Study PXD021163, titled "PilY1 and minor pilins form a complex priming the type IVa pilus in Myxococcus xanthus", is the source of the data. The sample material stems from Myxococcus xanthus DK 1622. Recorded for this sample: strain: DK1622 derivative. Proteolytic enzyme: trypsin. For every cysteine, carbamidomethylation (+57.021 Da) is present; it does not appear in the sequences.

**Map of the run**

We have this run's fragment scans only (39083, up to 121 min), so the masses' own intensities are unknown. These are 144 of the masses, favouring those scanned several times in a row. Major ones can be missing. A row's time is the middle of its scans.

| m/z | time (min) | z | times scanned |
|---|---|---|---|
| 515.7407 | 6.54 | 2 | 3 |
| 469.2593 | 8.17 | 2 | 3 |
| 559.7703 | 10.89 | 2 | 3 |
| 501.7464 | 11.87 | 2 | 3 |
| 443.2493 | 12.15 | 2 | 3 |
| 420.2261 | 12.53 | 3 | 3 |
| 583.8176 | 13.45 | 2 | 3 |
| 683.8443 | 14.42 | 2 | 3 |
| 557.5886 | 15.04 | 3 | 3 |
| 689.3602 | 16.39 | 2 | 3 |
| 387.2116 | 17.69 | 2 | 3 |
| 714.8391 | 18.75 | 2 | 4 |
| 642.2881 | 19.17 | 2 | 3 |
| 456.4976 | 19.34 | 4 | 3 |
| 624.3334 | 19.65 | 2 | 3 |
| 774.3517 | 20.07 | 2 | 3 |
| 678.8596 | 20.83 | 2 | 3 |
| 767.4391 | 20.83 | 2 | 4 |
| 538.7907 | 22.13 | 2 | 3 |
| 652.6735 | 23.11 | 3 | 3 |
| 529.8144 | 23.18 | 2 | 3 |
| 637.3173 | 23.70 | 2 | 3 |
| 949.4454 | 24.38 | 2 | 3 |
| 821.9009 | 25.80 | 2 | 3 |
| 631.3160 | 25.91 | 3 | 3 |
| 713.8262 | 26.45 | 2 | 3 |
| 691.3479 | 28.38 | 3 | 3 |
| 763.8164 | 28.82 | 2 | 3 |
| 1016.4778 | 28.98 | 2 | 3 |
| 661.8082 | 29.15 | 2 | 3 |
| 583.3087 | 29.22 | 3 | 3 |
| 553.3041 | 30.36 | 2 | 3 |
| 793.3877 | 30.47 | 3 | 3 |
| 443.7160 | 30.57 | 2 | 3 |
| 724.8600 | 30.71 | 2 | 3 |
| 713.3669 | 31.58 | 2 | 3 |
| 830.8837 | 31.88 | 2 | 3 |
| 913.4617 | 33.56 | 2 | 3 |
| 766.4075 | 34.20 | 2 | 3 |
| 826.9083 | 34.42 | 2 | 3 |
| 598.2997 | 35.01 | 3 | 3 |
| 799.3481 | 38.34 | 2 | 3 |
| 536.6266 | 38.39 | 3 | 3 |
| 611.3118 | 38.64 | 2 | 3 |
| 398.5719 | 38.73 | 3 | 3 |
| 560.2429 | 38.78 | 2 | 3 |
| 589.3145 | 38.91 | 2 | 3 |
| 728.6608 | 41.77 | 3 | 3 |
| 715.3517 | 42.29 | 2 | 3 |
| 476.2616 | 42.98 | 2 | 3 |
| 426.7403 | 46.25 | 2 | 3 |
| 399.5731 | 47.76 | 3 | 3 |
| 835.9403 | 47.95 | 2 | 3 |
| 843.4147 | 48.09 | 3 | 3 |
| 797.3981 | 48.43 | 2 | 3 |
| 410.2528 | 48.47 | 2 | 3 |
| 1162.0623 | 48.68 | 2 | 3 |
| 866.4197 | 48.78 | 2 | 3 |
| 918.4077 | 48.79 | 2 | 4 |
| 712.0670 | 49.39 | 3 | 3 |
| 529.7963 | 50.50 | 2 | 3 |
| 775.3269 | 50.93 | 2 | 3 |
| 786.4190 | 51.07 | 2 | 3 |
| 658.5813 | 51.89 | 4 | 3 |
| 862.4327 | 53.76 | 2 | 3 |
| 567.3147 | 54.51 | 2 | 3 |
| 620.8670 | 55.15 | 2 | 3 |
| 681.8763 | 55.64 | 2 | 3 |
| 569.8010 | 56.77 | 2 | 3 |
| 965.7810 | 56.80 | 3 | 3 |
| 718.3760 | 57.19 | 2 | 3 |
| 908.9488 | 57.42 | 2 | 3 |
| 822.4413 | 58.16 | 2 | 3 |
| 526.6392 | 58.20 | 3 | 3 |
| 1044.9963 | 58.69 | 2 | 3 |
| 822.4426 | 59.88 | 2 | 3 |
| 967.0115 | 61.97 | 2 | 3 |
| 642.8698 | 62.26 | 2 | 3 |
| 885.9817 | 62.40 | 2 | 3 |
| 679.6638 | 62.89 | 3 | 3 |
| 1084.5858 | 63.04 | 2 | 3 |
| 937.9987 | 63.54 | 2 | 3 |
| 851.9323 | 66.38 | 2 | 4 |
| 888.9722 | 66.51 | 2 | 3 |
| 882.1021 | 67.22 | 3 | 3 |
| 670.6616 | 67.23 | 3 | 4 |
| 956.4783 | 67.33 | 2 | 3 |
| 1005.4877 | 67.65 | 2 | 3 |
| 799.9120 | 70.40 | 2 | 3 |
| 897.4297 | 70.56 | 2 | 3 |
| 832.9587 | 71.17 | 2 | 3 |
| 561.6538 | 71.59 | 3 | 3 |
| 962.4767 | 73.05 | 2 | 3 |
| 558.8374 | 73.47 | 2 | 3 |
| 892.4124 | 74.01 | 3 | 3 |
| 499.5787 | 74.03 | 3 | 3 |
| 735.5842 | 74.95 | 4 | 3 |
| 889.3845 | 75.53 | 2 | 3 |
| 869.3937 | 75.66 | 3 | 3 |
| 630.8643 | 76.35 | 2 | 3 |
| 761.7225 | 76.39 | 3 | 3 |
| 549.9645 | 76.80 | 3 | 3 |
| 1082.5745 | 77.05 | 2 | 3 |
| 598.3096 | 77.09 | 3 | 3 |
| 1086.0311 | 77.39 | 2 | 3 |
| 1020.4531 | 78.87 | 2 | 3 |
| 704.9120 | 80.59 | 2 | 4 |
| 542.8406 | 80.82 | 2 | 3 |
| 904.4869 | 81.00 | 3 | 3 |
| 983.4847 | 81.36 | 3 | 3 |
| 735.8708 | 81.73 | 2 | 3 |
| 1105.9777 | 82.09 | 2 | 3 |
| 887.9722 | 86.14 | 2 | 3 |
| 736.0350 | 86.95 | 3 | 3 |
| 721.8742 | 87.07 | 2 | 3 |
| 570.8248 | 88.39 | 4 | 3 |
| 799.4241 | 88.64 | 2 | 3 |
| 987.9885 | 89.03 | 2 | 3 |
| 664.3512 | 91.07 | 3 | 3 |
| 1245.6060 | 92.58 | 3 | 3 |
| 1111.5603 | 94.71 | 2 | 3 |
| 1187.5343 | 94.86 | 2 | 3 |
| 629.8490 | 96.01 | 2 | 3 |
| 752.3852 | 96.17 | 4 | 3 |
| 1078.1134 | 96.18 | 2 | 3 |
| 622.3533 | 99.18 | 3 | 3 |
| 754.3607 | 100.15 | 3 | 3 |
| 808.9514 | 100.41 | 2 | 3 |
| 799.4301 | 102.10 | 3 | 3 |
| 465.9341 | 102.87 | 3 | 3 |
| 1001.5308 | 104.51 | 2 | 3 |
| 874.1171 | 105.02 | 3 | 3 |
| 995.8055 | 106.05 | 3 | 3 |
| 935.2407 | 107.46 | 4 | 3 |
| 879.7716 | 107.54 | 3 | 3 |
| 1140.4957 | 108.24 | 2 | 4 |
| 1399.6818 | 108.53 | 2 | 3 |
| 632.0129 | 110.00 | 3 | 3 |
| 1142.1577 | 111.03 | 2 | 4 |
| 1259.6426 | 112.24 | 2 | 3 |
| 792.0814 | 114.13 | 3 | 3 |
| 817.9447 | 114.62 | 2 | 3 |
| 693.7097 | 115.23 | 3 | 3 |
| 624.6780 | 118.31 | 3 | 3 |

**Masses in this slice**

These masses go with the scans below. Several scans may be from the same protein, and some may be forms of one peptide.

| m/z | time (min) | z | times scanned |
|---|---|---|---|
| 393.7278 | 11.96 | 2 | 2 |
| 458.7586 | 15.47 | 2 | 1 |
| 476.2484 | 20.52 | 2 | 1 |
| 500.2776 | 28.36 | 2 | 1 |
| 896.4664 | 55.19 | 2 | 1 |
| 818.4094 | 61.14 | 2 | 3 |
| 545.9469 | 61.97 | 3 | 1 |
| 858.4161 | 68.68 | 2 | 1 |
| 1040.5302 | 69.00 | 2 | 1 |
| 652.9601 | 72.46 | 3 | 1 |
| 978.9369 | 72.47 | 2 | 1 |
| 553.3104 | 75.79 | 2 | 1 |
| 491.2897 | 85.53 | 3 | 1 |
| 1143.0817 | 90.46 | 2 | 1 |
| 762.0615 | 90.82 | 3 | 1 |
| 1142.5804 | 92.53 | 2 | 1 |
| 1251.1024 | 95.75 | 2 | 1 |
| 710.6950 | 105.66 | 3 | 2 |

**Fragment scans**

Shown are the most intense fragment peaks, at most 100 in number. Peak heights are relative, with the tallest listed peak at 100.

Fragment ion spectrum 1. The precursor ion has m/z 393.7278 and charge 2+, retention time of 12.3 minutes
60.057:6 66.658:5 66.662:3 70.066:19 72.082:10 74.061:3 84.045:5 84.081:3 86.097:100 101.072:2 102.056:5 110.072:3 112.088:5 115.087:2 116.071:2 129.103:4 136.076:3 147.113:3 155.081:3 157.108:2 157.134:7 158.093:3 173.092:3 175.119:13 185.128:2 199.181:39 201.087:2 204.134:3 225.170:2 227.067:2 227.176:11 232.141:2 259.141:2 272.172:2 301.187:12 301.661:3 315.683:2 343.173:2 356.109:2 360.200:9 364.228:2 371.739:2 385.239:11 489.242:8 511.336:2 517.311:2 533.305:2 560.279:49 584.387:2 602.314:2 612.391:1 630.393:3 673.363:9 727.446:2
Assigned peaks:
y1 +R: 175.119
y2 +G: 232.141
y3 +Q: 360.200
y4 +E: 489.242
y5 +A: 560.279
y6 +L: 673.363
b2 +LL: 227.176
y1-H2O: 157.108
y1-NH3: 158.093
y3-NH3: 343.173
a2: 199.181
internal LA-CO: 157.134
internal AE-CO: 173.092
internal LA: 185.128
internal AE: 201.087
imm(E-H2O): 84.045
imm(L/I): 86.097
imm(Q): 101.072
imm(E): 102.056
imm(R-NH3): 112.088
Sequences that fit:
#1 LLAEQGR | 99%
Protein: Energy-dependent translational throttle protein EttA (mac1, Q1DEU5)

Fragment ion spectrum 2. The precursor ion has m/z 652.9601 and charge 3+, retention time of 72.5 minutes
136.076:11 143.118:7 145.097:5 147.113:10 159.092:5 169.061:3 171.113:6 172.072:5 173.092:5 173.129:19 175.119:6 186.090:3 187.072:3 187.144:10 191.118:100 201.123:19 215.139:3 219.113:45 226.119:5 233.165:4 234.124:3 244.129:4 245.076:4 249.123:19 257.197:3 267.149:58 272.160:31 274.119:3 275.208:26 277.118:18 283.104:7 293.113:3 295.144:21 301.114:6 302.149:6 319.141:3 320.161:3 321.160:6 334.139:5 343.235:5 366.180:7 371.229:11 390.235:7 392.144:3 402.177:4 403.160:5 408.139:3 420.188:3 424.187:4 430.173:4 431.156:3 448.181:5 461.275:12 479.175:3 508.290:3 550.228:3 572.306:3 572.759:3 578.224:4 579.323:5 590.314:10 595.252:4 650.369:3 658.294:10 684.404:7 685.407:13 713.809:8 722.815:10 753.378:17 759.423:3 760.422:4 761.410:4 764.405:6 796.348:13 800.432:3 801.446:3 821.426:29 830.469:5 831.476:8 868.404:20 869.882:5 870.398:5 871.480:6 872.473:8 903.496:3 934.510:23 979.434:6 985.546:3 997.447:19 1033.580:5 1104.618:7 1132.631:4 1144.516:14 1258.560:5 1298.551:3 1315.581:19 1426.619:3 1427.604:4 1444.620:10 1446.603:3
Assigned peaks:
y1 +K: 147.113
y2 +K: 275.208
y3 +D: 390.235
y4 +A: 461.275
y5 +E: 590.314
y6 +Y: 753.378
y7 +D: 868.404
y8 +E: 997.447
y9 +F: 1144.516
y9²⁺: 572.759
y10 +N: 1258.560
y11 +G: 1315.581
y11²⁺: 658.294
y12 +E: 1444.620
y12²⁺: 722.815
y13²⁺ +F: 796.348
y14²⁺ +F: 869.882
b2 +AF: 219.113
b3 +F: 366.180
y2-H2O: 257.197
y5-H2O: 572.306
y8-H2O: 979.434
y11-NH3: 1298.551
y12-H2O: 1426.619
y12-NH3: 1427.604
y12-H2O²⁺: 713.809
a2: 191.118
internal EG-H2O: 169.061
internal GN: 172.072
internal EG: 187.072
internal DK: 244.129
internal ED: 245.076
internal FE-CO: 249.123
internal FF-CO: 267.149
internal FE: 277.118
internal EGN-H2O: 283.104
internal YE: 293.113
internal FF: 295.144
internal EGN: 301.114
internal GNF: 319.141
internal FEG: 334.139
internal FED: 392.144
internal EDY: 408.139
internal FFE: 424.187
internal FEGN: 448.181
internal DYEA: 479.175
imm(Y): 136.076
Sequences that fit:
#1 AFFFEGNFEDYEADKK | 99%
Protein: Energy-dependent translational throttle protein EttA (mac1, Q1DEU5)
Looks chimeric with: SIAVIGNAASVFR/2 at m/z 652.87, with y1 175.119, b2 201.123, b3 272.160, b4 371.229, y4 508.290, y5 579.323, y7 764.405, y8 821.426, y9 934.510, y10 1033.580, y11 1104.618

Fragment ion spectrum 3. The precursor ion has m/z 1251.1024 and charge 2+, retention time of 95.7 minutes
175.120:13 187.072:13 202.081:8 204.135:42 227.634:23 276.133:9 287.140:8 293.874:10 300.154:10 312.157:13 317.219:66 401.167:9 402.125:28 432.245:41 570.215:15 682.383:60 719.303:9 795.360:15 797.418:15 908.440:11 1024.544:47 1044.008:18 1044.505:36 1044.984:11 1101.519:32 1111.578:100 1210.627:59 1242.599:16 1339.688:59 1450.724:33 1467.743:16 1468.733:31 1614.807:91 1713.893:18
Assigned peaks:
y2 +GK: 204.135
y3 +L: 317.219
y4 +D: 432.245
y6 +HL: 682.383
y7 +D: 797.418
y10 +GGL: 1024.544
y11 +S: 1111.578
y13 +EV: 1339.688
y14 +Q: 1467.743
y15 +F: 1614.807
y16 +V: 1713.893
y20²⁺: 1044.008
y21²⁺ +D: 1101.519
b2 +DA: 187.072
b3 +L: 300.154
y14-NH3: 1450.724
precursor-NH3²⁺: 1242.599
internal NS: 202.081
internal FQ: 276.133
internal LDGD: 401.167
internal DGDN: 402.125
y20²⁺ M+1: 1044.505
Sequences that fit:
#1 DALDGDNSVFQEVSGGLDHLDLGK | 90%
Protein: Energy-dependent translational throttle protein EttA (mac1, Q1DEU5)

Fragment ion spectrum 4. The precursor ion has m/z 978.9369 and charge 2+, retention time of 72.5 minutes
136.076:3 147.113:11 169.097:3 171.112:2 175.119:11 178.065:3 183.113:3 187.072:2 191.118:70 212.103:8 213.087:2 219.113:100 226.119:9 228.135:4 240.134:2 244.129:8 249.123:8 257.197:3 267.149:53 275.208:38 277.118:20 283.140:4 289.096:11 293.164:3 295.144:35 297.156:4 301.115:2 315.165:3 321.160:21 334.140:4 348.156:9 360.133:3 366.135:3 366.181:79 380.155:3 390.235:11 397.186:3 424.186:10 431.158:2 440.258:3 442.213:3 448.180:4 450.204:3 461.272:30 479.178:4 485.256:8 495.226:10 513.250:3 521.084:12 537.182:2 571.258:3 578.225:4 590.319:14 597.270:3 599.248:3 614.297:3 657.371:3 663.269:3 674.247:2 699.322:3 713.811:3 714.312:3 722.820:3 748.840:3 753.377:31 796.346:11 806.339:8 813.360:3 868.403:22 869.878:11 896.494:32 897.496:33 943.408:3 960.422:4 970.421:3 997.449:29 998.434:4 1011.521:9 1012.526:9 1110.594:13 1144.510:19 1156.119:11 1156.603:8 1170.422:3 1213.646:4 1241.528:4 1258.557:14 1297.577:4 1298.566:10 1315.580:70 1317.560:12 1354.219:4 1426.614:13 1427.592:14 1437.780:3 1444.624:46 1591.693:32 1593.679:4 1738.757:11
Same neutral mass as scan 2, in a different charge state and at about the same time. The peaks in common include that scan's y8, y9, y10, y11, y12, y12²⁺, y13²⁺ and y14²⁺.
Assigned peaks:
y1 +K: 147.113
y2 +K: 275.208
y3 +D: 390.235
y4 +A: 461.272
y5 +E: 590.319
y6 +Y: 753.377
y7 +D: 868.403
y8 +E: 997.449
y9 +F: 1144.510
y10 +N: 1258.557
y11 +G: 1315.580
y12 +E: 1444.624
y12²⁺: 722.820
y13 +F: 1591.693
y13²⁺: 796.346
y14 +F: 1738.757
y14²⁺: 869.878
b2 +AF: 219.113
b3 +F: 366.181
b4 +F: 513.250
b7 +EGN: 813.360
b8 +F: 960.422
y2-H2O: 257.197
y10-NH3: 1241.528
y11-H2O: 1297.577
y11-NH3: 1298.566
y12-H2O: 1426.614
y12-NH3: 1427.592
y12-H2O²⁺: 713.811
a2: 191.118
a4: 485.256
precursor-NH3²⁺: 970.421
internal EG: 187.072
internal DK: 244.129
internal FE-CO: 249.123
internal FF-CO: 267.149
internal FE: 277.118
internal FF: 295.144
internal EGN: 301.115
internal ADK: 315.165
internal FEG: 334.140
internal FFE: 424.186
internal FFF: 442.213
internal FEGN: 448.180
internal DYEA: 479.178
internal EDYE: 537.182
internal FFFE: 571.258
imm(Y): 136.076
y12-H2O²⁺ M+1: 714.312
Sequences that fit:
#1 AFFFEGNFEDYEADKK | 99%
Protein: Energy-dependent translational throttle protein EttA (mac1, Q1DEU5)

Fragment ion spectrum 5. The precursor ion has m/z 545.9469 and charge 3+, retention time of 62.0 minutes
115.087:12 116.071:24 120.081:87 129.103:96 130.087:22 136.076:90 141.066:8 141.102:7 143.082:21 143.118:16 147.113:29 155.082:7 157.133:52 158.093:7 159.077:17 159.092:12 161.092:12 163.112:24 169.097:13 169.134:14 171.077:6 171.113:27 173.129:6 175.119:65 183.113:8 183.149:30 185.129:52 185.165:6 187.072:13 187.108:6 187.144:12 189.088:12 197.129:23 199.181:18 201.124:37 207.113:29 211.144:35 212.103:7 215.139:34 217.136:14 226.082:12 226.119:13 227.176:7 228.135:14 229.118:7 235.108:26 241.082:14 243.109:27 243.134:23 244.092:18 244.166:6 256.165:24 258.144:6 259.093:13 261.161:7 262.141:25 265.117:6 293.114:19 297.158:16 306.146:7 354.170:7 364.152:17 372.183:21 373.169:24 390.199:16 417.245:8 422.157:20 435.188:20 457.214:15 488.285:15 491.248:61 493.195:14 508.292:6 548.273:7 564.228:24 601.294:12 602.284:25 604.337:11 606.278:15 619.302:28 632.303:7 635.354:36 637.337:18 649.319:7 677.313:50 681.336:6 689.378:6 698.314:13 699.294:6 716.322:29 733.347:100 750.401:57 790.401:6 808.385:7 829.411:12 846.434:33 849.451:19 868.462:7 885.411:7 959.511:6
Assigned peaks:
y1 +K: 147.113
y2 +D: 262.141
y3 +Q: 390.199
y4 +T: 491.248
y5 +Q: 619.302
y6 +N: 733.347
y7 +L: 846.434
y8 +L: 959.511
b2 +IA: 185.129
b3 +A: 256.165
b5 +YE: 548.273
b6 +E: 677.313
b7 +L: 790.401
y1-H2O: 129.103
y1-NH3: 130.087
y3-NH3: 373.169
y5-H2O: 601.294
y5-NH3: 602.284
y6-NH3: 716.322
y7-NH3: 829.411
a2: 157.133
a6: 649.319
internal AAY: 306.146
internal AYE: 364.152
internal YEE: 422.157
internal AAYE: 435.188
internal AYEE: 493.195
imm(Y): 136.076
Sequences that fit:
#1 IAAYEELLNQTQDK | 99%
Protein: Energy-dependent translational throttle protein EttA (mac1, Q1DEU5)

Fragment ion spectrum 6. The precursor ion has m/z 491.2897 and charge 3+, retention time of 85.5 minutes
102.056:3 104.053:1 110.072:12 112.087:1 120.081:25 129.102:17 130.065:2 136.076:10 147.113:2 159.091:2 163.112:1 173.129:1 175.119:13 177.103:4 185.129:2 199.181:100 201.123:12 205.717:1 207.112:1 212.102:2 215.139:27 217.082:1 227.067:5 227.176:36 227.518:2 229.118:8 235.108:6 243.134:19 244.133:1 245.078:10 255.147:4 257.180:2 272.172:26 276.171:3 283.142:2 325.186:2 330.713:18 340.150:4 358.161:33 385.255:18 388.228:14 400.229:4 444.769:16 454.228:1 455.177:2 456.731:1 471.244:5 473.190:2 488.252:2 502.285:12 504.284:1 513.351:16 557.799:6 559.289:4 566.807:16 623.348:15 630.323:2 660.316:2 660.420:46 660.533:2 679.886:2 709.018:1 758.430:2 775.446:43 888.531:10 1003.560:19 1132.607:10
Assigned peaks:
y1 +R: 175.119
y2 +P: 272.172
y3 +L: 385.255
y4 +K: 513.351
y4²⁺: 257.180
y5 +F: 660.420
y5²⁺: 330.713
y6 +N(+0.98): 775.446
y6²⁺: 388.228
y7 +L: 888.531
y7²⁺: 444.769
y8 +D: 1003.560
y8²⁺: 502.285
y9 +E: 1132.607
y9²⁺: 566.807
y10²⁺ +I: 623.348
y11²⁺ +L: 679.886
b2 +LL: 227.176
y2-NH3: 255.147
y9-H2O²⁺: 557.799
a2: 199.181
internal DL-CO: 201.123
internal IE-CO: 215.139
internal ED-CO: 217.082
internal ED-H2O: 227.067
internal DL: 229.118
internal IE: 243.134
internal ED: 245.078
internal FK: 276.171
internal IED-H2O: 340.150
internal IED: 358.161
internal LIED: 471.244
internal EDLN(+0.98): 473.190
internal LN(+0.98)FK: 504.284
imm(E): 102.056
imm(R-NH3): 112.087
imm(F): 120.081
Sequences that fit:
#1 LLIEDLN(+0.98)FKLPR | 99%
Protein: Energy-dependent translational throttle protein EttA (mac1, Q1DEU5)

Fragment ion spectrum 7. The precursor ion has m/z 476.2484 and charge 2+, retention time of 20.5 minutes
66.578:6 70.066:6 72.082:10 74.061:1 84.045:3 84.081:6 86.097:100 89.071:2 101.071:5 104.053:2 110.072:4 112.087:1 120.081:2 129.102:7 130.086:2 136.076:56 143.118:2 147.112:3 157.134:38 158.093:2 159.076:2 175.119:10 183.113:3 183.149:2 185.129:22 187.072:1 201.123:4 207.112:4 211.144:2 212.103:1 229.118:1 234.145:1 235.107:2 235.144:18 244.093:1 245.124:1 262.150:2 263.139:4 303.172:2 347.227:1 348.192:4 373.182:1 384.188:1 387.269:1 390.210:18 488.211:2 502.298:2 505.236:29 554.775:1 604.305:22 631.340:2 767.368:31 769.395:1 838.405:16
Assigned peaks:
y1 +R: 175.119
y2 +S: 262.150
y3 +Q: 390.210
y4 +D: 505.236
y5 +V: 604.305
y6 +Y: 767.368
y6²⁺: 384.188
y7 +A: 838.405
b2 +LA: 185.129
b3 +Y: 348.192
y1-NH3: 158.093
y2-NH3: 245.124
y3-NH3: 373.182
y4-NH3: 488.211
a2: 157.134
internal AY-CO: 207.112
internal AY: 235.107
internal YV-CO: 235.144
internal DQ: 244.093
internal YV: 263.139
imm(V): 72.082
imm(Q-NH3): 84.045
imm(L/I): 86.097
imm(Q): 101.071
imm(R-NH3): 112.087
imm(Y): 136.076
Sequences that fit:
#1 LAYVDQSR | 99%
Protein: Energy-dependent translational throttle protein EttA (mac1, Q1DEU5)

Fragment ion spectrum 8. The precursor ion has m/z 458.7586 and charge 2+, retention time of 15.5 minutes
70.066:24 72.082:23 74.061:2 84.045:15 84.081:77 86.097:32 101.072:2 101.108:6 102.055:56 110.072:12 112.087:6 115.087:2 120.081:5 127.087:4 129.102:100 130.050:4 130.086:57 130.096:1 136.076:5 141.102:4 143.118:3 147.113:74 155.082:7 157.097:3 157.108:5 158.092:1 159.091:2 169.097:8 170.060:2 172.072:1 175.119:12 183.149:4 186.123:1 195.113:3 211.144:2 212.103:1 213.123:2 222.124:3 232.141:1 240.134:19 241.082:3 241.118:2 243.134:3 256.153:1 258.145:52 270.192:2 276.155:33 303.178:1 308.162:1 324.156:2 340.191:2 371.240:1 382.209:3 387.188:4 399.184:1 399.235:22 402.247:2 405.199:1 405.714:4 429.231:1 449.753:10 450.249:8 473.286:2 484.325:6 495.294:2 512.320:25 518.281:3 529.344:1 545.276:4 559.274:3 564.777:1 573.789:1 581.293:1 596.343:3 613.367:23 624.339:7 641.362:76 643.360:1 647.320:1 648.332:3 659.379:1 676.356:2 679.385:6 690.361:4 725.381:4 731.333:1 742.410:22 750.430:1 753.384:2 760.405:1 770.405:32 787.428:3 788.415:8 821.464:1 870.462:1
Assigned peaks:
y1 +K: 147.113
y2 +E: 276.155
y3 +E: 405.199
y4 +L: 518.281
y5 +E: 647.320
y6 +L: 760.405
b2 +RL: 270.192
b3 +E: 399.235
b4 +L: 512.320
b5 +E: 641.362
b6 +E: 770.405
y1-H2O: 129.102
y1-NH3: 130.086
y2-H2O: 258.145
y3-H2O: 387.188
b3-NH3: 382.209
b4-NH3: 495.294
b5-NH3: 624.339
b6-NH3: 753.384
a3: 371.240
a4: 484.325
a5: 613.367
a6: 742.410
precursor-H2O²⁺: 449.753
precursor-NH3²⁺: 450.249
internal LE: 243.134
imm(E-H2O): 84.045
imm(K-NH3): 84.081
imm(L/I): 86.097
imm(K): 101.108
imm(E): 102.055
imm(R-NH3): 112.087
Sequences that fit:
#1 RLELEEK | 99%
Protein: Energy-dependent translational throttle protein EttA (mac1, Q1DEU5)

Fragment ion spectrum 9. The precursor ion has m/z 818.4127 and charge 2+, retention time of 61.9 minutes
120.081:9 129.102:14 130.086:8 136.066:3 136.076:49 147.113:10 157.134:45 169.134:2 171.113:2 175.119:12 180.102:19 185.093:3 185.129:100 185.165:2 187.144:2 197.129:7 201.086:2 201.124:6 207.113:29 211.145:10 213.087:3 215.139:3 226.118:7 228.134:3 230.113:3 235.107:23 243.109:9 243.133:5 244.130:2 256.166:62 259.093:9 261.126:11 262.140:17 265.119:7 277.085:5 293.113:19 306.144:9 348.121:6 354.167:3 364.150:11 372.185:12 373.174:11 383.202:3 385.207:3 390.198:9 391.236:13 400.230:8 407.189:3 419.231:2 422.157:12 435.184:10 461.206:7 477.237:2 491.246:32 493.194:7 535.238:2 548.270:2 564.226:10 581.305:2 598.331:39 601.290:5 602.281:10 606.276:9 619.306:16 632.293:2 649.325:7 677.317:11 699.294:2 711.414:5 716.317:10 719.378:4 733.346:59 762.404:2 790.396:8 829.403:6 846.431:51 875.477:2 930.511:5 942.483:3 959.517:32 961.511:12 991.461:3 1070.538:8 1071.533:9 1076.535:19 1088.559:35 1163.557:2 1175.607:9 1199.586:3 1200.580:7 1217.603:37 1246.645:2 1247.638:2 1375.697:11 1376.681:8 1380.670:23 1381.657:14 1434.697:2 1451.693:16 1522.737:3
The same neutral mass as scan 5, in a different charge state and at about the same time. Shared peaks include that scan's y1, y2, y3, y4, y5, y6, y7 and y8.
Assigned peaks:
y1 +K: 147.113
y2 +D: 262.140
y3 +Q: 390.198
y4 +T: 491.246
y5 +Q: 619.306
y6 +N: 733.346
y7 +L: 846.431
y8 +L: 959.517
y9 +E: 1088.559
y10 +E: 1217.603
y11 +Y: 1380.670
y12 +A: 1451.693
y13 +A: 1522.737
b2 +IA: 185.129
b3 +A: 256.166
b4 +Y: 419.231
b5 +E: 548.270
b6 +E: 677.317
b7 +L: 790.396
y1-H2O: 129.102
y1-NH3: 130.086
y2-H2O: 244.130
y3-H2O: 372.185
y3-NH3: 373.174
y5-H2O: 601.290
y5-NH3: 602.281
y6-NH3: 716.317
y7-NH3: 829.403
y8-NH3: 942.483
y9-H2O: 1070.538
y9-NH3: 1071.533
y10-H2O: 1199.586
y10-NH3: 1200.580
a2: 157.134
a4: 391.236
a7: 762.404
internal AY-CO: 207.113
internal EL-CO: 215.139
internal LN: 228.134
internal QT: 230.113
internal AY: 235.107
internal NQ: 243.109
internal EL: 243.133
internal EE: 259.093
internal YE-CO: 265.119
internal YE: 293.113
internal AAY: 306.144
internal AYE: 364.150
internal YEE: 422.157
internal AAYE: 435.184
internal AYEE: 493.194
internal YEEL: 535.238
imm(Y): 136.076
Sequences that fit:
#1 IAAYEELLNQTQDK | 99%
Protein: Energy-dependent translational throttle protein EttA (mac1, Q1DEU5)

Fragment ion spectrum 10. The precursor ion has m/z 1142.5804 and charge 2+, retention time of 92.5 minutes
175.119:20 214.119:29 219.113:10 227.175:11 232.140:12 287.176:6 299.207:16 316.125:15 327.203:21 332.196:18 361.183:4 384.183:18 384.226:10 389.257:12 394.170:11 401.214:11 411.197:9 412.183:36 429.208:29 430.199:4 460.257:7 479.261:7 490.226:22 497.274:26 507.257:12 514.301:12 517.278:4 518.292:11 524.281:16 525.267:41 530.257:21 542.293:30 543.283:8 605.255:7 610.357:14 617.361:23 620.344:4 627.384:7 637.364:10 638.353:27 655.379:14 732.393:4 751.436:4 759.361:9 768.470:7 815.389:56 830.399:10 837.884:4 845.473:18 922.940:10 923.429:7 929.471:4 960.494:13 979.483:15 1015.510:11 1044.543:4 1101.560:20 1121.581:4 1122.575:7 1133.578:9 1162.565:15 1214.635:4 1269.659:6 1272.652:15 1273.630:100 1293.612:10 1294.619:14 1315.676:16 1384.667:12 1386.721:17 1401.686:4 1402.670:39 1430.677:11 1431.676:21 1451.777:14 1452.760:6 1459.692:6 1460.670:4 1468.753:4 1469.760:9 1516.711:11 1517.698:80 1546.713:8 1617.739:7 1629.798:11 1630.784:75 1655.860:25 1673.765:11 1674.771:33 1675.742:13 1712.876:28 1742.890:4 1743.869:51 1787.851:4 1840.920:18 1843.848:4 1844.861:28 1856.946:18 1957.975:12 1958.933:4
Assigned peaks:
y1 +R: 175.119
y3 +TL: 389.257
y4 +E: 518.292
y5 +V: 617.361
y6 +D: 732.393
y7 +L: 845.473
y8 +D: 960.494
y11 +PTN: 1272.652
y12 +E: 1401.686
y13 +D: 1516.711
y14 +L: 1629.798
y15 +L: 1742.890
b4: 316.125
b5 +L: 429.208
b6 +L: 542.293
b7 +L: 655.379
b8 +L: 768.470
y12-NH3: 1384.667
b5-H2O: 411.197
b5-NH3: 412.183
b6-H2O: 524.281
b6-NH3: 525.267
b7-H2O: 637.364
b7-NH3: 638.353
b8-NH3: 751.436
a5: 401.214
a6: 514.301
a7: 627.384
precursor-H2O²⁺: 1133.578
Sequences that fit:
#1 SGGNLLLLDEPTNDLDVETLR | 90%
Protein: Energy-dependent translational throttle protein EttA (mac1, Q1DEU5)
Looks chimeric with: FALLGAGPTAATLGTLATQPEER/2 at m/z 1143.11, with b2 219.113, b3 332.196, y4 530.257, y6 759.361, y7 830.399, y10 1101.560, y11 1214.635, y13 1386.721, y16 1655.860, y17 1712.876

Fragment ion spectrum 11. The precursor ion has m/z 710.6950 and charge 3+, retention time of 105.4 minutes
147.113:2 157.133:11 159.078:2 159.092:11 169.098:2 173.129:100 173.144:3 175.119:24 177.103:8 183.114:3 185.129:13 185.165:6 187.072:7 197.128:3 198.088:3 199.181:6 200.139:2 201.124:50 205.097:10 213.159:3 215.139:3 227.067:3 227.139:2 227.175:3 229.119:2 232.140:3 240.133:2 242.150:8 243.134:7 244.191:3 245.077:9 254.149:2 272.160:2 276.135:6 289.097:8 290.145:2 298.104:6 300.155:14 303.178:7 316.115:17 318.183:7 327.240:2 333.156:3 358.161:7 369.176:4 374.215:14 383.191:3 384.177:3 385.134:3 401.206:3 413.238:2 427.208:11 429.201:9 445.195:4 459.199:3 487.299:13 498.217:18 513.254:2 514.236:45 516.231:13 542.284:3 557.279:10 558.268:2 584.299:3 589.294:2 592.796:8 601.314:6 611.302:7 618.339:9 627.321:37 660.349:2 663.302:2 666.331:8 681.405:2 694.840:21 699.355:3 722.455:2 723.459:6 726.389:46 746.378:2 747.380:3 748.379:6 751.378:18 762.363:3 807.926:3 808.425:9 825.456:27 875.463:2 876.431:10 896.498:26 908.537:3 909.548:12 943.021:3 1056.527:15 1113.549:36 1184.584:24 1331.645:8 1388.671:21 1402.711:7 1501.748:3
Assigned peaks:
y1 +R: 175.119
y2 +D: 290.145
y3 +H: 427.208
y4 +S: 514.236
y5 +I: 627.321
y6 +V: 726.389
y7 +V: 825.456
y7²⁺: 413.238
y8 +A: 896.498
y9 +C: 1056.527
y10 +G: 1113.549
y10²⁺: 557.279
y11 +A: 1184.584
y11²⁺: 592.796
y12 +F: 1331.645
y12²⁺: 666.331
y13 +G: 1388.671
y13²⁺: 694.840
y14 +L: 1501.748
y14²⁺: 751.378
y15²⁺ +L: 807.926
b2 +SL: 201.124
b4 +ED: 445.195
b5 +A: 516.231
y3-H2O²⁺: 205.097
y7-NH3: 808.425
b2-H2O: 183.114
b5-H2O: 498.217
b6-H2O: 611.302
a2: 173.129
internal AL-CO: 157.133
internal DA-CO: 159.078
internal AL: 185.129
internal VI-CO: 185.165
internal DA: 187.072
internal LL-CO: 199.181
internal VI: 213.159
internal LE-CO: 215.139
internal ED-H2O: 227.067
internal LL: 227.175
internal LE: 243.134
internal ED: 245.077
internal GFA: 276.135
internal AGC: 289.097
internal EDA-H2O: 298.104
internal DAL: 300.155
internal EDA: 316.115
internal LGF: 318.183
internal GFAG: 333.156
internal LED: 358.161
internal LEDA: 429.201
Sequences that fit:
#1 SLEDALLGFAGCAVVISHDR | 99%
Protein: Energy-dependent translational throttle protein EttA (mac1, Q1DEU5)

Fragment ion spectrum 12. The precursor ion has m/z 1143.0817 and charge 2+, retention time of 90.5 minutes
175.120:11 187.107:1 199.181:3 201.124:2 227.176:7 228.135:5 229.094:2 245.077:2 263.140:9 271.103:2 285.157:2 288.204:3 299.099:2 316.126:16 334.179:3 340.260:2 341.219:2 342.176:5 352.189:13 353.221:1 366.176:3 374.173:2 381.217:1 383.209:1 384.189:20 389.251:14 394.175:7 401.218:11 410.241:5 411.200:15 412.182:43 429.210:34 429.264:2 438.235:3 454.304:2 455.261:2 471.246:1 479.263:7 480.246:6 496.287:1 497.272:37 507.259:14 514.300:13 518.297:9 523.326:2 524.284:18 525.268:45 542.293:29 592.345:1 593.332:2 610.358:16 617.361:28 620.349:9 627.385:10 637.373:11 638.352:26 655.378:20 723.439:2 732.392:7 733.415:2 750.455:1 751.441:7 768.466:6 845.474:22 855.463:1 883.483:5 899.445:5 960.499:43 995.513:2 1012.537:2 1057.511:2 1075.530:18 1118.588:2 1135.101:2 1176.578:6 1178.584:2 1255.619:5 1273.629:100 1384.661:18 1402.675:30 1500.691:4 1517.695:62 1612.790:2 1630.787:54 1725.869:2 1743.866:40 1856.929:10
Compared with scan 10, this peptide measures about 1.00 Da heavier. Recurring here: scan 10's b8, y1, y3, y4, y5, y6, y7 and y8. Moved by the same mass: that scan's y11 to 1273.629, y12 to 1402.675, y13 to 1517.695, y14 to 1630.787, y15 to 1743.866.
Assigned peaks:
y1 +R: 175.120
y2 +L: 288.204
y3 +T: 389.251
y4 +E: 518.297
y5 +V: 617.361
y6 +D: 732.392
y7 +L: 845.474
y8 +D: 960.499
y9 +N(+0.98): 1075.530
y10 +T: 1176.578
y11 +P: 1273.629
y12 +E: 1402.675
y13 +D: 1517.695
y14 +L: 1630.787
y15 +L: 1743.866
y16 +L: 1856.929
b4: 316.126
b5 +L: 429.210
b6 +L: 542.293
b7 +L: 655.378
b8 +L: 768.466
b9 +D: 883.483
b10 +E: 1012.537
y9-H2O: 1057.511
y11-H2O: 1255.619
y12-H2O: 1384.661
y13-NH3: 1500.691
y14-H2O: 1612.790
y15-H2O: 1725.869
b4-NH3: 299.099
b5-H2O: 411.200
b5-NH3: 412.182
b6-H2O: 524.284
b6-NH3: 525.268
b7-H2O: 637.373
b7-NH3: 638.352
b8-H2O: 750.455
b8-NH3: 751.441
b10-NH3: 995.513
a5: 401.218
a6: 514.300
a7: 627.385
internal LL-CO: 199.181
internal LL: 227.176
internal NL: 228.135
internal GGN: 229.094
internal DE: 245.077
internal GNL: 285.157
internal LLL: 340.260
internal NLL: 341.219
internal GGNL: 342.176
internal NLLL: 454.304
internal LLDE: 471.246
Sequences that fit:
#1 SGGNLLLLDEPTN(+0.98)DLDVETLR | 99%
Protein: Energy-dependent translational throttle protein EttA (mac1, Q1DEU5)

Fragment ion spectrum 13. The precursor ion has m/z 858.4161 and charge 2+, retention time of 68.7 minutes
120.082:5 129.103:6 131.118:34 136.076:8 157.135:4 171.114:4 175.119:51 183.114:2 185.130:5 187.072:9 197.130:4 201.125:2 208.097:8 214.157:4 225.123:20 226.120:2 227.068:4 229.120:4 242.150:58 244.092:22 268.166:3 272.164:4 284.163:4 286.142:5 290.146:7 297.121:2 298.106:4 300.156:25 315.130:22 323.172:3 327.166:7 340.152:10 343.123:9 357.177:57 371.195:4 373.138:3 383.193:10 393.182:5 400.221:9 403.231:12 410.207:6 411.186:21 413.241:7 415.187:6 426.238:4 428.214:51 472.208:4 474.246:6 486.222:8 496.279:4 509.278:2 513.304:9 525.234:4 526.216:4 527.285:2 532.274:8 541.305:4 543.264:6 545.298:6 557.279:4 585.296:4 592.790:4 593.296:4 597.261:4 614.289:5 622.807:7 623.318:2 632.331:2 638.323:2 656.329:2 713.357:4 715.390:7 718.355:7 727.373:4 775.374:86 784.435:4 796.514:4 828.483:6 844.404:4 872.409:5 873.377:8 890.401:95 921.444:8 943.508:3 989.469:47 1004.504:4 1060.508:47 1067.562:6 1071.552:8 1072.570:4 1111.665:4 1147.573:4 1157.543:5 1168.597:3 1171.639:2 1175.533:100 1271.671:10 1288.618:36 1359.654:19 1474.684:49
Assigned peaks:
y1 +R: 175.119
y2 +D: 290.146
y3 +L: 403.231
y4 +E: 532.274
y5 +W: 718.355
y6 +G: 775.374
y7 +N(+0.98): 890.401
y8 +V: 989.469
y9 +A: 1060.508
y10 +D: 1175.533
y11 +I: 1288.618
y12 +A: 1359.654
y13 +D: 1474.684
b2 +LQ: 242.150
b3 +D: 357.177
b4 +A: 428.214
b6 +ID: 656.329
y7-NH3: 873.377
b2-NH3: 225.123
b3-NH3: 340.152
b4-H2O: 410.207
b4-NH3: 411.186
a2: 214.157
a4: 400.221
internal AI-CO: 157.135
internal AV: 171.114
internal AI: 185.130
internal DA: 187.072
internal ID-CO: 201.125
internal ID: 229.120
internal QD: 244.092
internal DAV: 286.142
internal DAI: 300.156
internal QDA: 315.130
internal AIDA: 371.195
Sequences that fit:
#1 LQDAIDAVN(+0.98)GWELDR | 99%
Protein: Energy-dependent translational throttle protein EttA (mac1, Q1DEU5)

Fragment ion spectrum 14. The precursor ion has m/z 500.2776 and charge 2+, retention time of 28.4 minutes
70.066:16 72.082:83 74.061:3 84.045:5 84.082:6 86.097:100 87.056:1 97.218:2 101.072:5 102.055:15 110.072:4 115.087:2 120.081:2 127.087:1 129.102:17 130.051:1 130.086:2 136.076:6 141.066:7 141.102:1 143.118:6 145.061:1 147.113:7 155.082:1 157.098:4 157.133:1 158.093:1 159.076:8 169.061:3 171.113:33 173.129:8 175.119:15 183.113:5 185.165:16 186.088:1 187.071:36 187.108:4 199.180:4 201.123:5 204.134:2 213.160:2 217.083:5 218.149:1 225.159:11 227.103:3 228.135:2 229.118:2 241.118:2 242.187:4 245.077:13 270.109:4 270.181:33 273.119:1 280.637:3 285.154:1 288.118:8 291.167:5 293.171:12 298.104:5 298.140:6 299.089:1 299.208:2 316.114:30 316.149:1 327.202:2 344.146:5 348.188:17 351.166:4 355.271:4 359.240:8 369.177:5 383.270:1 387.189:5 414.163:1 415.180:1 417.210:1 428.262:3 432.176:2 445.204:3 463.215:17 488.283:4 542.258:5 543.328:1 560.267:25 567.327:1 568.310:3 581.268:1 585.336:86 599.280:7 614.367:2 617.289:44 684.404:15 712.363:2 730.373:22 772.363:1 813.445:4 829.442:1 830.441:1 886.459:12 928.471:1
Assigned peaks:
y1 +K: 147.113
y2 +G: 204.134
y3 +S: 291.167
y4 +G: 348.188
y5 +N(+0.98): 463.215
y6 +P: 560.267
y6²⁺: 280.637
y7 +G: 617.289
y8 +I: 730.373
y9 +V: 829.442
y10 +G: 886.459
b2 +IG: 171.113
b3 +V: 270.181
y1-H2O: 129.102
y1-NH3: 130.086
y2-NH3: 187.108
y5-H2O: 445.204
y6-H2O: 542.258
y7-H2O: 599.280
y8-H2O: 712.363
a2: 143.118
a3: 242.187
internal GP-CO: 127.087
internal GS: 145.061
internal GP: 155.082
internal GV: 157.098
internal VI-CO: 185.165
internal VI: 213.160
internal GPN(+0.98): 270.109
internal GVIG: 327.202
internal PN(+0.98)GSG: 414.163
imm(P): 70.066
imm(V): 72.082
imm(K-NH3): 84.082
imm(L/I): 86.097
y9 M+1: 830.441
Sequences that fit:
#1 IGVIGPN(+0.98)GSGK | 99%
Protein: Energy-dependent translational throttle protein EttA (mac1, Q1DEU5)

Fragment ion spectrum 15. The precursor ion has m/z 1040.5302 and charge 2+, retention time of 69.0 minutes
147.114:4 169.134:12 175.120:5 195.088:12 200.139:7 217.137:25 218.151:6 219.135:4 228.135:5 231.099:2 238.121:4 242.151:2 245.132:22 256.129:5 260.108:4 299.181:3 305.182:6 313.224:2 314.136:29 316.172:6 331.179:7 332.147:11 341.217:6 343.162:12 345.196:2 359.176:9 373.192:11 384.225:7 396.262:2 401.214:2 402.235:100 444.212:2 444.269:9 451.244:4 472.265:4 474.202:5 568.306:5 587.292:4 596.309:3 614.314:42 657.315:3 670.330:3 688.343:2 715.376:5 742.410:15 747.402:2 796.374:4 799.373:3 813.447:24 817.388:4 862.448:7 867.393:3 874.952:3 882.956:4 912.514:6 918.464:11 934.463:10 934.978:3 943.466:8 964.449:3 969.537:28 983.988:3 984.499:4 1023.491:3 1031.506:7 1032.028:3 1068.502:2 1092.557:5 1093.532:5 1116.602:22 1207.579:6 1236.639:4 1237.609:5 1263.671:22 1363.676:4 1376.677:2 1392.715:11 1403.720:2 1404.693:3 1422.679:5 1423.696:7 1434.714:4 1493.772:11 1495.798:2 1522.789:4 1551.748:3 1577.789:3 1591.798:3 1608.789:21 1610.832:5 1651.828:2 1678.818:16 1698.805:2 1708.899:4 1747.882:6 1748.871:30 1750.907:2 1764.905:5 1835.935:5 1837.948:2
Assigned peaks:
y1 +K: 147.114
y2 +A: 218.151
y3 +S: 305.182
y4 +P: 402.235
y6 +PD: 614.314
y7 +K: 742.410
y8 +A: 813.447
y9 +V: 912.514
y10 +G: 969.537
y11 +F: 1116.602
y12 +F: 1263.671
y13 +E: 1392.715
y14 +T: 1493.772
y15 +D: 1608.789
y17 +GV: 1764.905
y17²⁺: 882.956
y18 +A: 1835.935
y18²⁺: 918.464
y19²⁺ +M: 983.988
b2 +IM: 245.132
b3 +A: 316.172
b4 +G: 373.192
b5 +V: 472.265
b6 +D: 587.292
b7 +T: 688.343
b8 +E: 817.388
b9 +F: 964.449
b16: 1678.818
y2-H2O: 200.139
y4-H2O: 384.225
y6-H2O: 596.309
y15-NH3²⁺: 796.374
y17-NH3: 1747.882
b7-H2O: 670.330
b8-H2O: 799.373
a2: 217.137
a4: 345.196
a5: 444.269
precursor-H2O²⁺: 1031.506
precursor-NH3²⁺: 1032.028
internal AGV: 228.135
internal TE: 231.099
internal PSA-H2O: 238.121
internal PSA: 256.129
internal MAG: 260.108
internal AGVD: 343.162
internal MAGV: 359.176
internal VAKP: 396.262
Sequences that fit:
#1 IMAGVDTEFFGVAKPDPSAK | 99%
Protein: Energy-dependent translational throttle protein EttA (mac1, Q1DEU5)

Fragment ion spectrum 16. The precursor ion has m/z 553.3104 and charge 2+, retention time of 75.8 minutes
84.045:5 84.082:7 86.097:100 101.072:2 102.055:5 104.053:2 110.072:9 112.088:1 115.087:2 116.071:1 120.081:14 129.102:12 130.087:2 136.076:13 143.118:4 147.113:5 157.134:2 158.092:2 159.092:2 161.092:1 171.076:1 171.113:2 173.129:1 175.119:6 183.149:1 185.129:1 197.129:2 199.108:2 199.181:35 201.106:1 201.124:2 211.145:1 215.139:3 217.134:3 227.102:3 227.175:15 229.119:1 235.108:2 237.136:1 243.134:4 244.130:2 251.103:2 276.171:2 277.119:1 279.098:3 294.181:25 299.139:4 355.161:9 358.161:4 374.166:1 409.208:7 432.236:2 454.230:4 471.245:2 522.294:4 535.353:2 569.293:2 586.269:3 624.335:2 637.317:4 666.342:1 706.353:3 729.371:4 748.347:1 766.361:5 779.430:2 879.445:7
Relative to scan 6, this peptide measures about 366.24 Da lighter. The peaks in common include that scan's b2. Moved by the same mass: scan 6's y4 to 147.113 (y1 here), y5 to 294.181 (y2 here), y6 to 409.208 (y3 here), y7 to 522.294 (y4 here), y8 to 637.317 (y5 here).
Assigned peaks:
y1 +K: 147.113
y2 +F: 294.181
y3 +N(+0.98): 409.208
y4 +L: 522.294
y5 +D: 637.317
y6 +E: 766.361
y7 +I: 879.445
b2 +LL: 227.175
y1-H2O: 129.102
y1-NH3: 130.087
y2-H2O: 276.171
y6-H2O: 748.347
a2: 199.181
internal DL-CO: 201.124
internal IE-CO: 215.139
internal DL: 229.119
internal IE: 243.134
internal IED: 358.161
internal LIED: 471.245
imm(E-H2O): 84.045
imm(K-NH3): 84.082
imm(L/I): 86.097
imm(E): 102.055
imm(F): 120.081
Sequences that fit:
#1 LLIEDLN(+0.98)FK | 99%
Protein: Energy-dependent translational throttle protein EttA (mac1, Q1DEU5)

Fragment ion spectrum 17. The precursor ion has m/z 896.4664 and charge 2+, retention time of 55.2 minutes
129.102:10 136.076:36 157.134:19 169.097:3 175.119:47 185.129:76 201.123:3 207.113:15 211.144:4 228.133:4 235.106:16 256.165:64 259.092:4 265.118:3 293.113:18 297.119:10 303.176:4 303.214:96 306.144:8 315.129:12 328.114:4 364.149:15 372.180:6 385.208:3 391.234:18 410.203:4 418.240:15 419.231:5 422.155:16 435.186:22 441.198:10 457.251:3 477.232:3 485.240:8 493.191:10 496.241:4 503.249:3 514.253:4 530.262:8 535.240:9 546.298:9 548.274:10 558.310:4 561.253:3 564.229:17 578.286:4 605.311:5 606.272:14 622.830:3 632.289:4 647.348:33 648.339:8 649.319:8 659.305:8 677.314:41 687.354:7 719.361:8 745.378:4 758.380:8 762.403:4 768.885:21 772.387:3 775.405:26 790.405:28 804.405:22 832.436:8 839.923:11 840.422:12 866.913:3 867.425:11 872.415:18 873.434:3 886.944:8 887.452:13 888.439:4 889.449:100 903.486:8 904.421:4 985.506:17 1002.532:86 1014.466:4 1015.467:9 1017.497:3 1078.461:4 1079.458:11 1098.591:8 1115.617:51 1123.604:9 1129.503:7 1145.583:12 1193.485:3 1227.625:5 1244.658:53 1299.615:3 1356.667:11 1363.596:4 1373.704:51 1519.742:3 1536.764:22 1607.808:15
Compared with scan 5, the neutral mass is about 156.10 Da heavier. Recurring here: scan 5's b2, b3, b5, b6 and b7. Moved by the same mass: scan 5's y1 to 303.214 (y2 here), y2 to 418.240 (y3 here), y3 to 546.298 (y4 here), y4 to 647.348 (y5 here), y5 to 775.405 (y6 here).
Assigned peaks:
y1 +R: 175.119
y2 +K: 303.214
y3 +D: 418.240
y4 +Q: 546.298
y5 +T: 647.348
y6 +Q: 775.405
y7 +N: 889.449
y8 +L: 1002.532
y9 +L: 1115.617
y9²⁺: 558.310
y10 +E: 1244.658
y10²⁺: 622.830
y11 +E: 1373.704
y11²⁺: 687.354
y12 +Y: 1536.764
y12²⁺: 768.885
y13 +A: 1607.808
y13²⁺: 804.405
y14²⁺ +A: 839.923
b2 +IA: 185.129
b3 +A: 256.165
b4 +Y: 419.231
b5 +E: 548.274
b6 +E: 677.314
b7 +L: 790.405
b8 +L: 903.486
b10 +NQ: 1145.583
y6-NH3: 758.380
y7-NH3: 872.415
y8-NH3: 985.506
y9-NH3: 1098.591
y10-NH3: 1227.625
y12-NH3: 1519.742
b5-H2O: 530.262
b6-H2O: 659.305
b7-H2O: 772.387
b12-H2O: 1356.667
a2: 157.134
a4: 391.234
a6: 649.319
a7: 762.403
precursor-H2O²⁺: 887.452
internal AY-CO: 207.113
internal LN: 228.133
internal AY: 235.106
internal EE: 259.092
internal YE-CO: 265.118
internal YE: 293.113
internal AAY: 306.144
internal AYE: 364.149
internal YEE: 422.155
internal AAYE: 435.186
internal AYEE: 493.191
internal YEEL: 535.240
imm(Y): 136.076
y14²⁺ M+1: 840.422
Sequences that fit:
#1 IAAYEELLNQTQDKR | 99%
Protein: Energy-dependent translational throttle protein EttA (mac1, Q1DEU5)

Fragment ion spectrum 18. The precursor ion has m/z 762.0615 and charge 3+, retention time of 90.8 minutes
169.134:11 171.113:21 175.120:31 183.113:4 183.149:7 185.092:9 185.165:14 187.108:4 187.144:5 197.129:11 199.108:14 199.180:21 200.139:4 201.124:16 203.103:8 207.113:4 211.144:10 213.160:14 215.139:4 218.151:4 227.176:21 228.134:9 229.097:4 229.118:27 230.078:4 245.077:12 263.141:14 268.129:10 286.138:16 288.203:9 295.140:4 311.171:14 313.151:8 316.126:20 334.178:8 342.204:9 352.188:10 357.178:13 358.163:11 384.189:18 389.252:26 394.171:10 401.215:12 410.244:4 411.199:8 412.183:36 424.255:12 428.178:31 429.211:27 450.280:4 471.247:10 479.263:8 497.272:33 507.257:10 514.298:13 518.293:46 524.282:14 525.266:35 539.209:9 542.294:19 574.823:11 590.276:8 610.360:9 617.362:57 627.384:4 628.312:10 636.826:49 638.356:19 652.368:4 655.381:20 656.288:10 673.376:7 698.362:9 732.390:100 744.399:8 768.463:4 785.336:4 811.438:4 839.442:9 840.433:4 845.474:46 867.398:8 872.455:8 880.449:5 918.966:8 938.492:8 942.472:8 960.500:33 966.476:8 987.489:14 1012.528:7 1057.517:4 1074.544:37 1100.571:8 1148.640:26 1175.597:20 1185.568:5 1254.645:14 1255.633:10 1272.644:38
Same neutral mass as scan 10, in a different charge state, but 2 min earlier. Shared peaks include scan 10's y1, y3, y4, y5, y6, y7, y8 and y11.
Assigned peaks:
y1 +R: 175.120
y2 +L: 288.203
y3 +T: 389.252
y4 +E: 518.293
y5 +V: 617.362
y6 +D: 732.390
y7 +L: 845.474
y8 +D: 960.500
y9 +N: 1074.544
y10 +T: 1175.597
y11 +P: 1272.644
y11²⁺: 636.826
b4: 316.126
b5 +L: 429.211
b6 +L: 542.294
b7 +L: 655.381
b8 +L: 768.463
b10 +DE: 1012.528
y9-NH3: 1057.517
y11-H2O: 1254.645
y11-NH3²⁺: 628.312
b5-H2O: 411.199
b5-NH3: 412.183
b6-H2O: 524.282
b6-NH3: 525.266
b7-NH3: 638.356
a5: 401.215
a6: 514.298
a7: 627.384
internal PT-CO: 171.113
internal TL-CO: 187.144
internal TL-H2O: 197.129
internal PT: 199.108
internal LL-CO: 199.180
internal NL-CO: 200.139
internal LD-CO: 201.124
internal TL: 215.139
internal LL: 227.176
internal NL: 228.134
internal LD: 229.118
internal ND: 230.078
internal DE: 245.077
internal PTN-H2O: 295.140
internal PTN: 313.151
internal LLD: 342.204
internal LDE: 358.163
internal PTND: 428.178
internal LLDE: 471.247
internal PTNDLD: 656.288
Sequences that fit:
#1 SGGNLLLLDEPTNDLDVETLR | 99%
Protein: Energy-dependent translational throttle protein EttA (mac1, Q1DEU5)

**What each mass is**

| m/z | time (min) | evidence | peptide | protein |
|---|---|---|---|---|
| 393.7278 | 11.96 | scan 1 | LLAEQGR | mac1 |
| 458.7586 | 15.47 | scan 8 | RLELEEK | mac1 |
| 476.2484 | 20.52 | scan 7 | LAYVDQSR | mac1 |
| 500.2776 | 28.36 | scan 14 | IGVIGPN(+0.98)GSGK | mac1 |
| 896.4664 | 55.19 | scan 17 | IAAYEELLNQTQDKR | mac1 |
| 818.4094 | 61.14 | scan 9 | IAAYEELLNQTQDK | mac1 |
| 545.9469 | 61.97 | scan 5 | IAAYEELLNQTQDK | mac1 |
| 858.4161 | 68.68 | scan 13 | LQDAIDAVN(+0.98)GWELDR | mac1 |
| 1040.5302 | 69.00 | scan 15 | IMAGVDTEFFGVAKPDPSAK | mac1 |
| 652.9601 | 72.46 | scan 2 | AFFFEGNFEDYEADKK | mac1 |
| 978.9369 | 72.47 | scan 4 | AFFFEGNFEDYEADKK | mac1 |
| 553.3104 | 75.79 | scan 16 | LLIEDLN(+0.98)FK | mac1 |
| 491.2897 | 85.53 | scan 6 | LLIEDLN(+0.98)FKLPR | mac1 |
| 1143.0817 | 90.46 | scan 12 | SGGNLLLLDEPTN(+0.98)DLDVETLR | mac1 |
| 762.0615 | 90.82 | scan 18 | SGGNLLLLDEPTNDLDVETLR | mac1 |
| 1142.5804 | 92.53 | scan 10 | SGGNLLLLDEPTNDLDVETLR | mac1 |
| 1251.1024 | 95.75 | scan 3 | DALDGDNSVFQEVSGGLDHLDLGK | mac1 |
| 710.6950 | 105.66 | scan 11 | SLEDALLGFAGCAVVISHDR | mac1 |

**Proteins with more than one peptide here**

- Scans 1, 2, 3, 4, 5, 6, 7, 8, 9, 10, 11, 12, 13, 14, 15, 16, 17 and 18: 14 peptides of Energy-dependent translational throttle protein EttA (mac1, Q1DEU5). These scans cover residues 35-45, 51-70, 123-144, 256-262, 293-307, 339-350, 390-421, 464-504 and 523-538 of its 559 residues.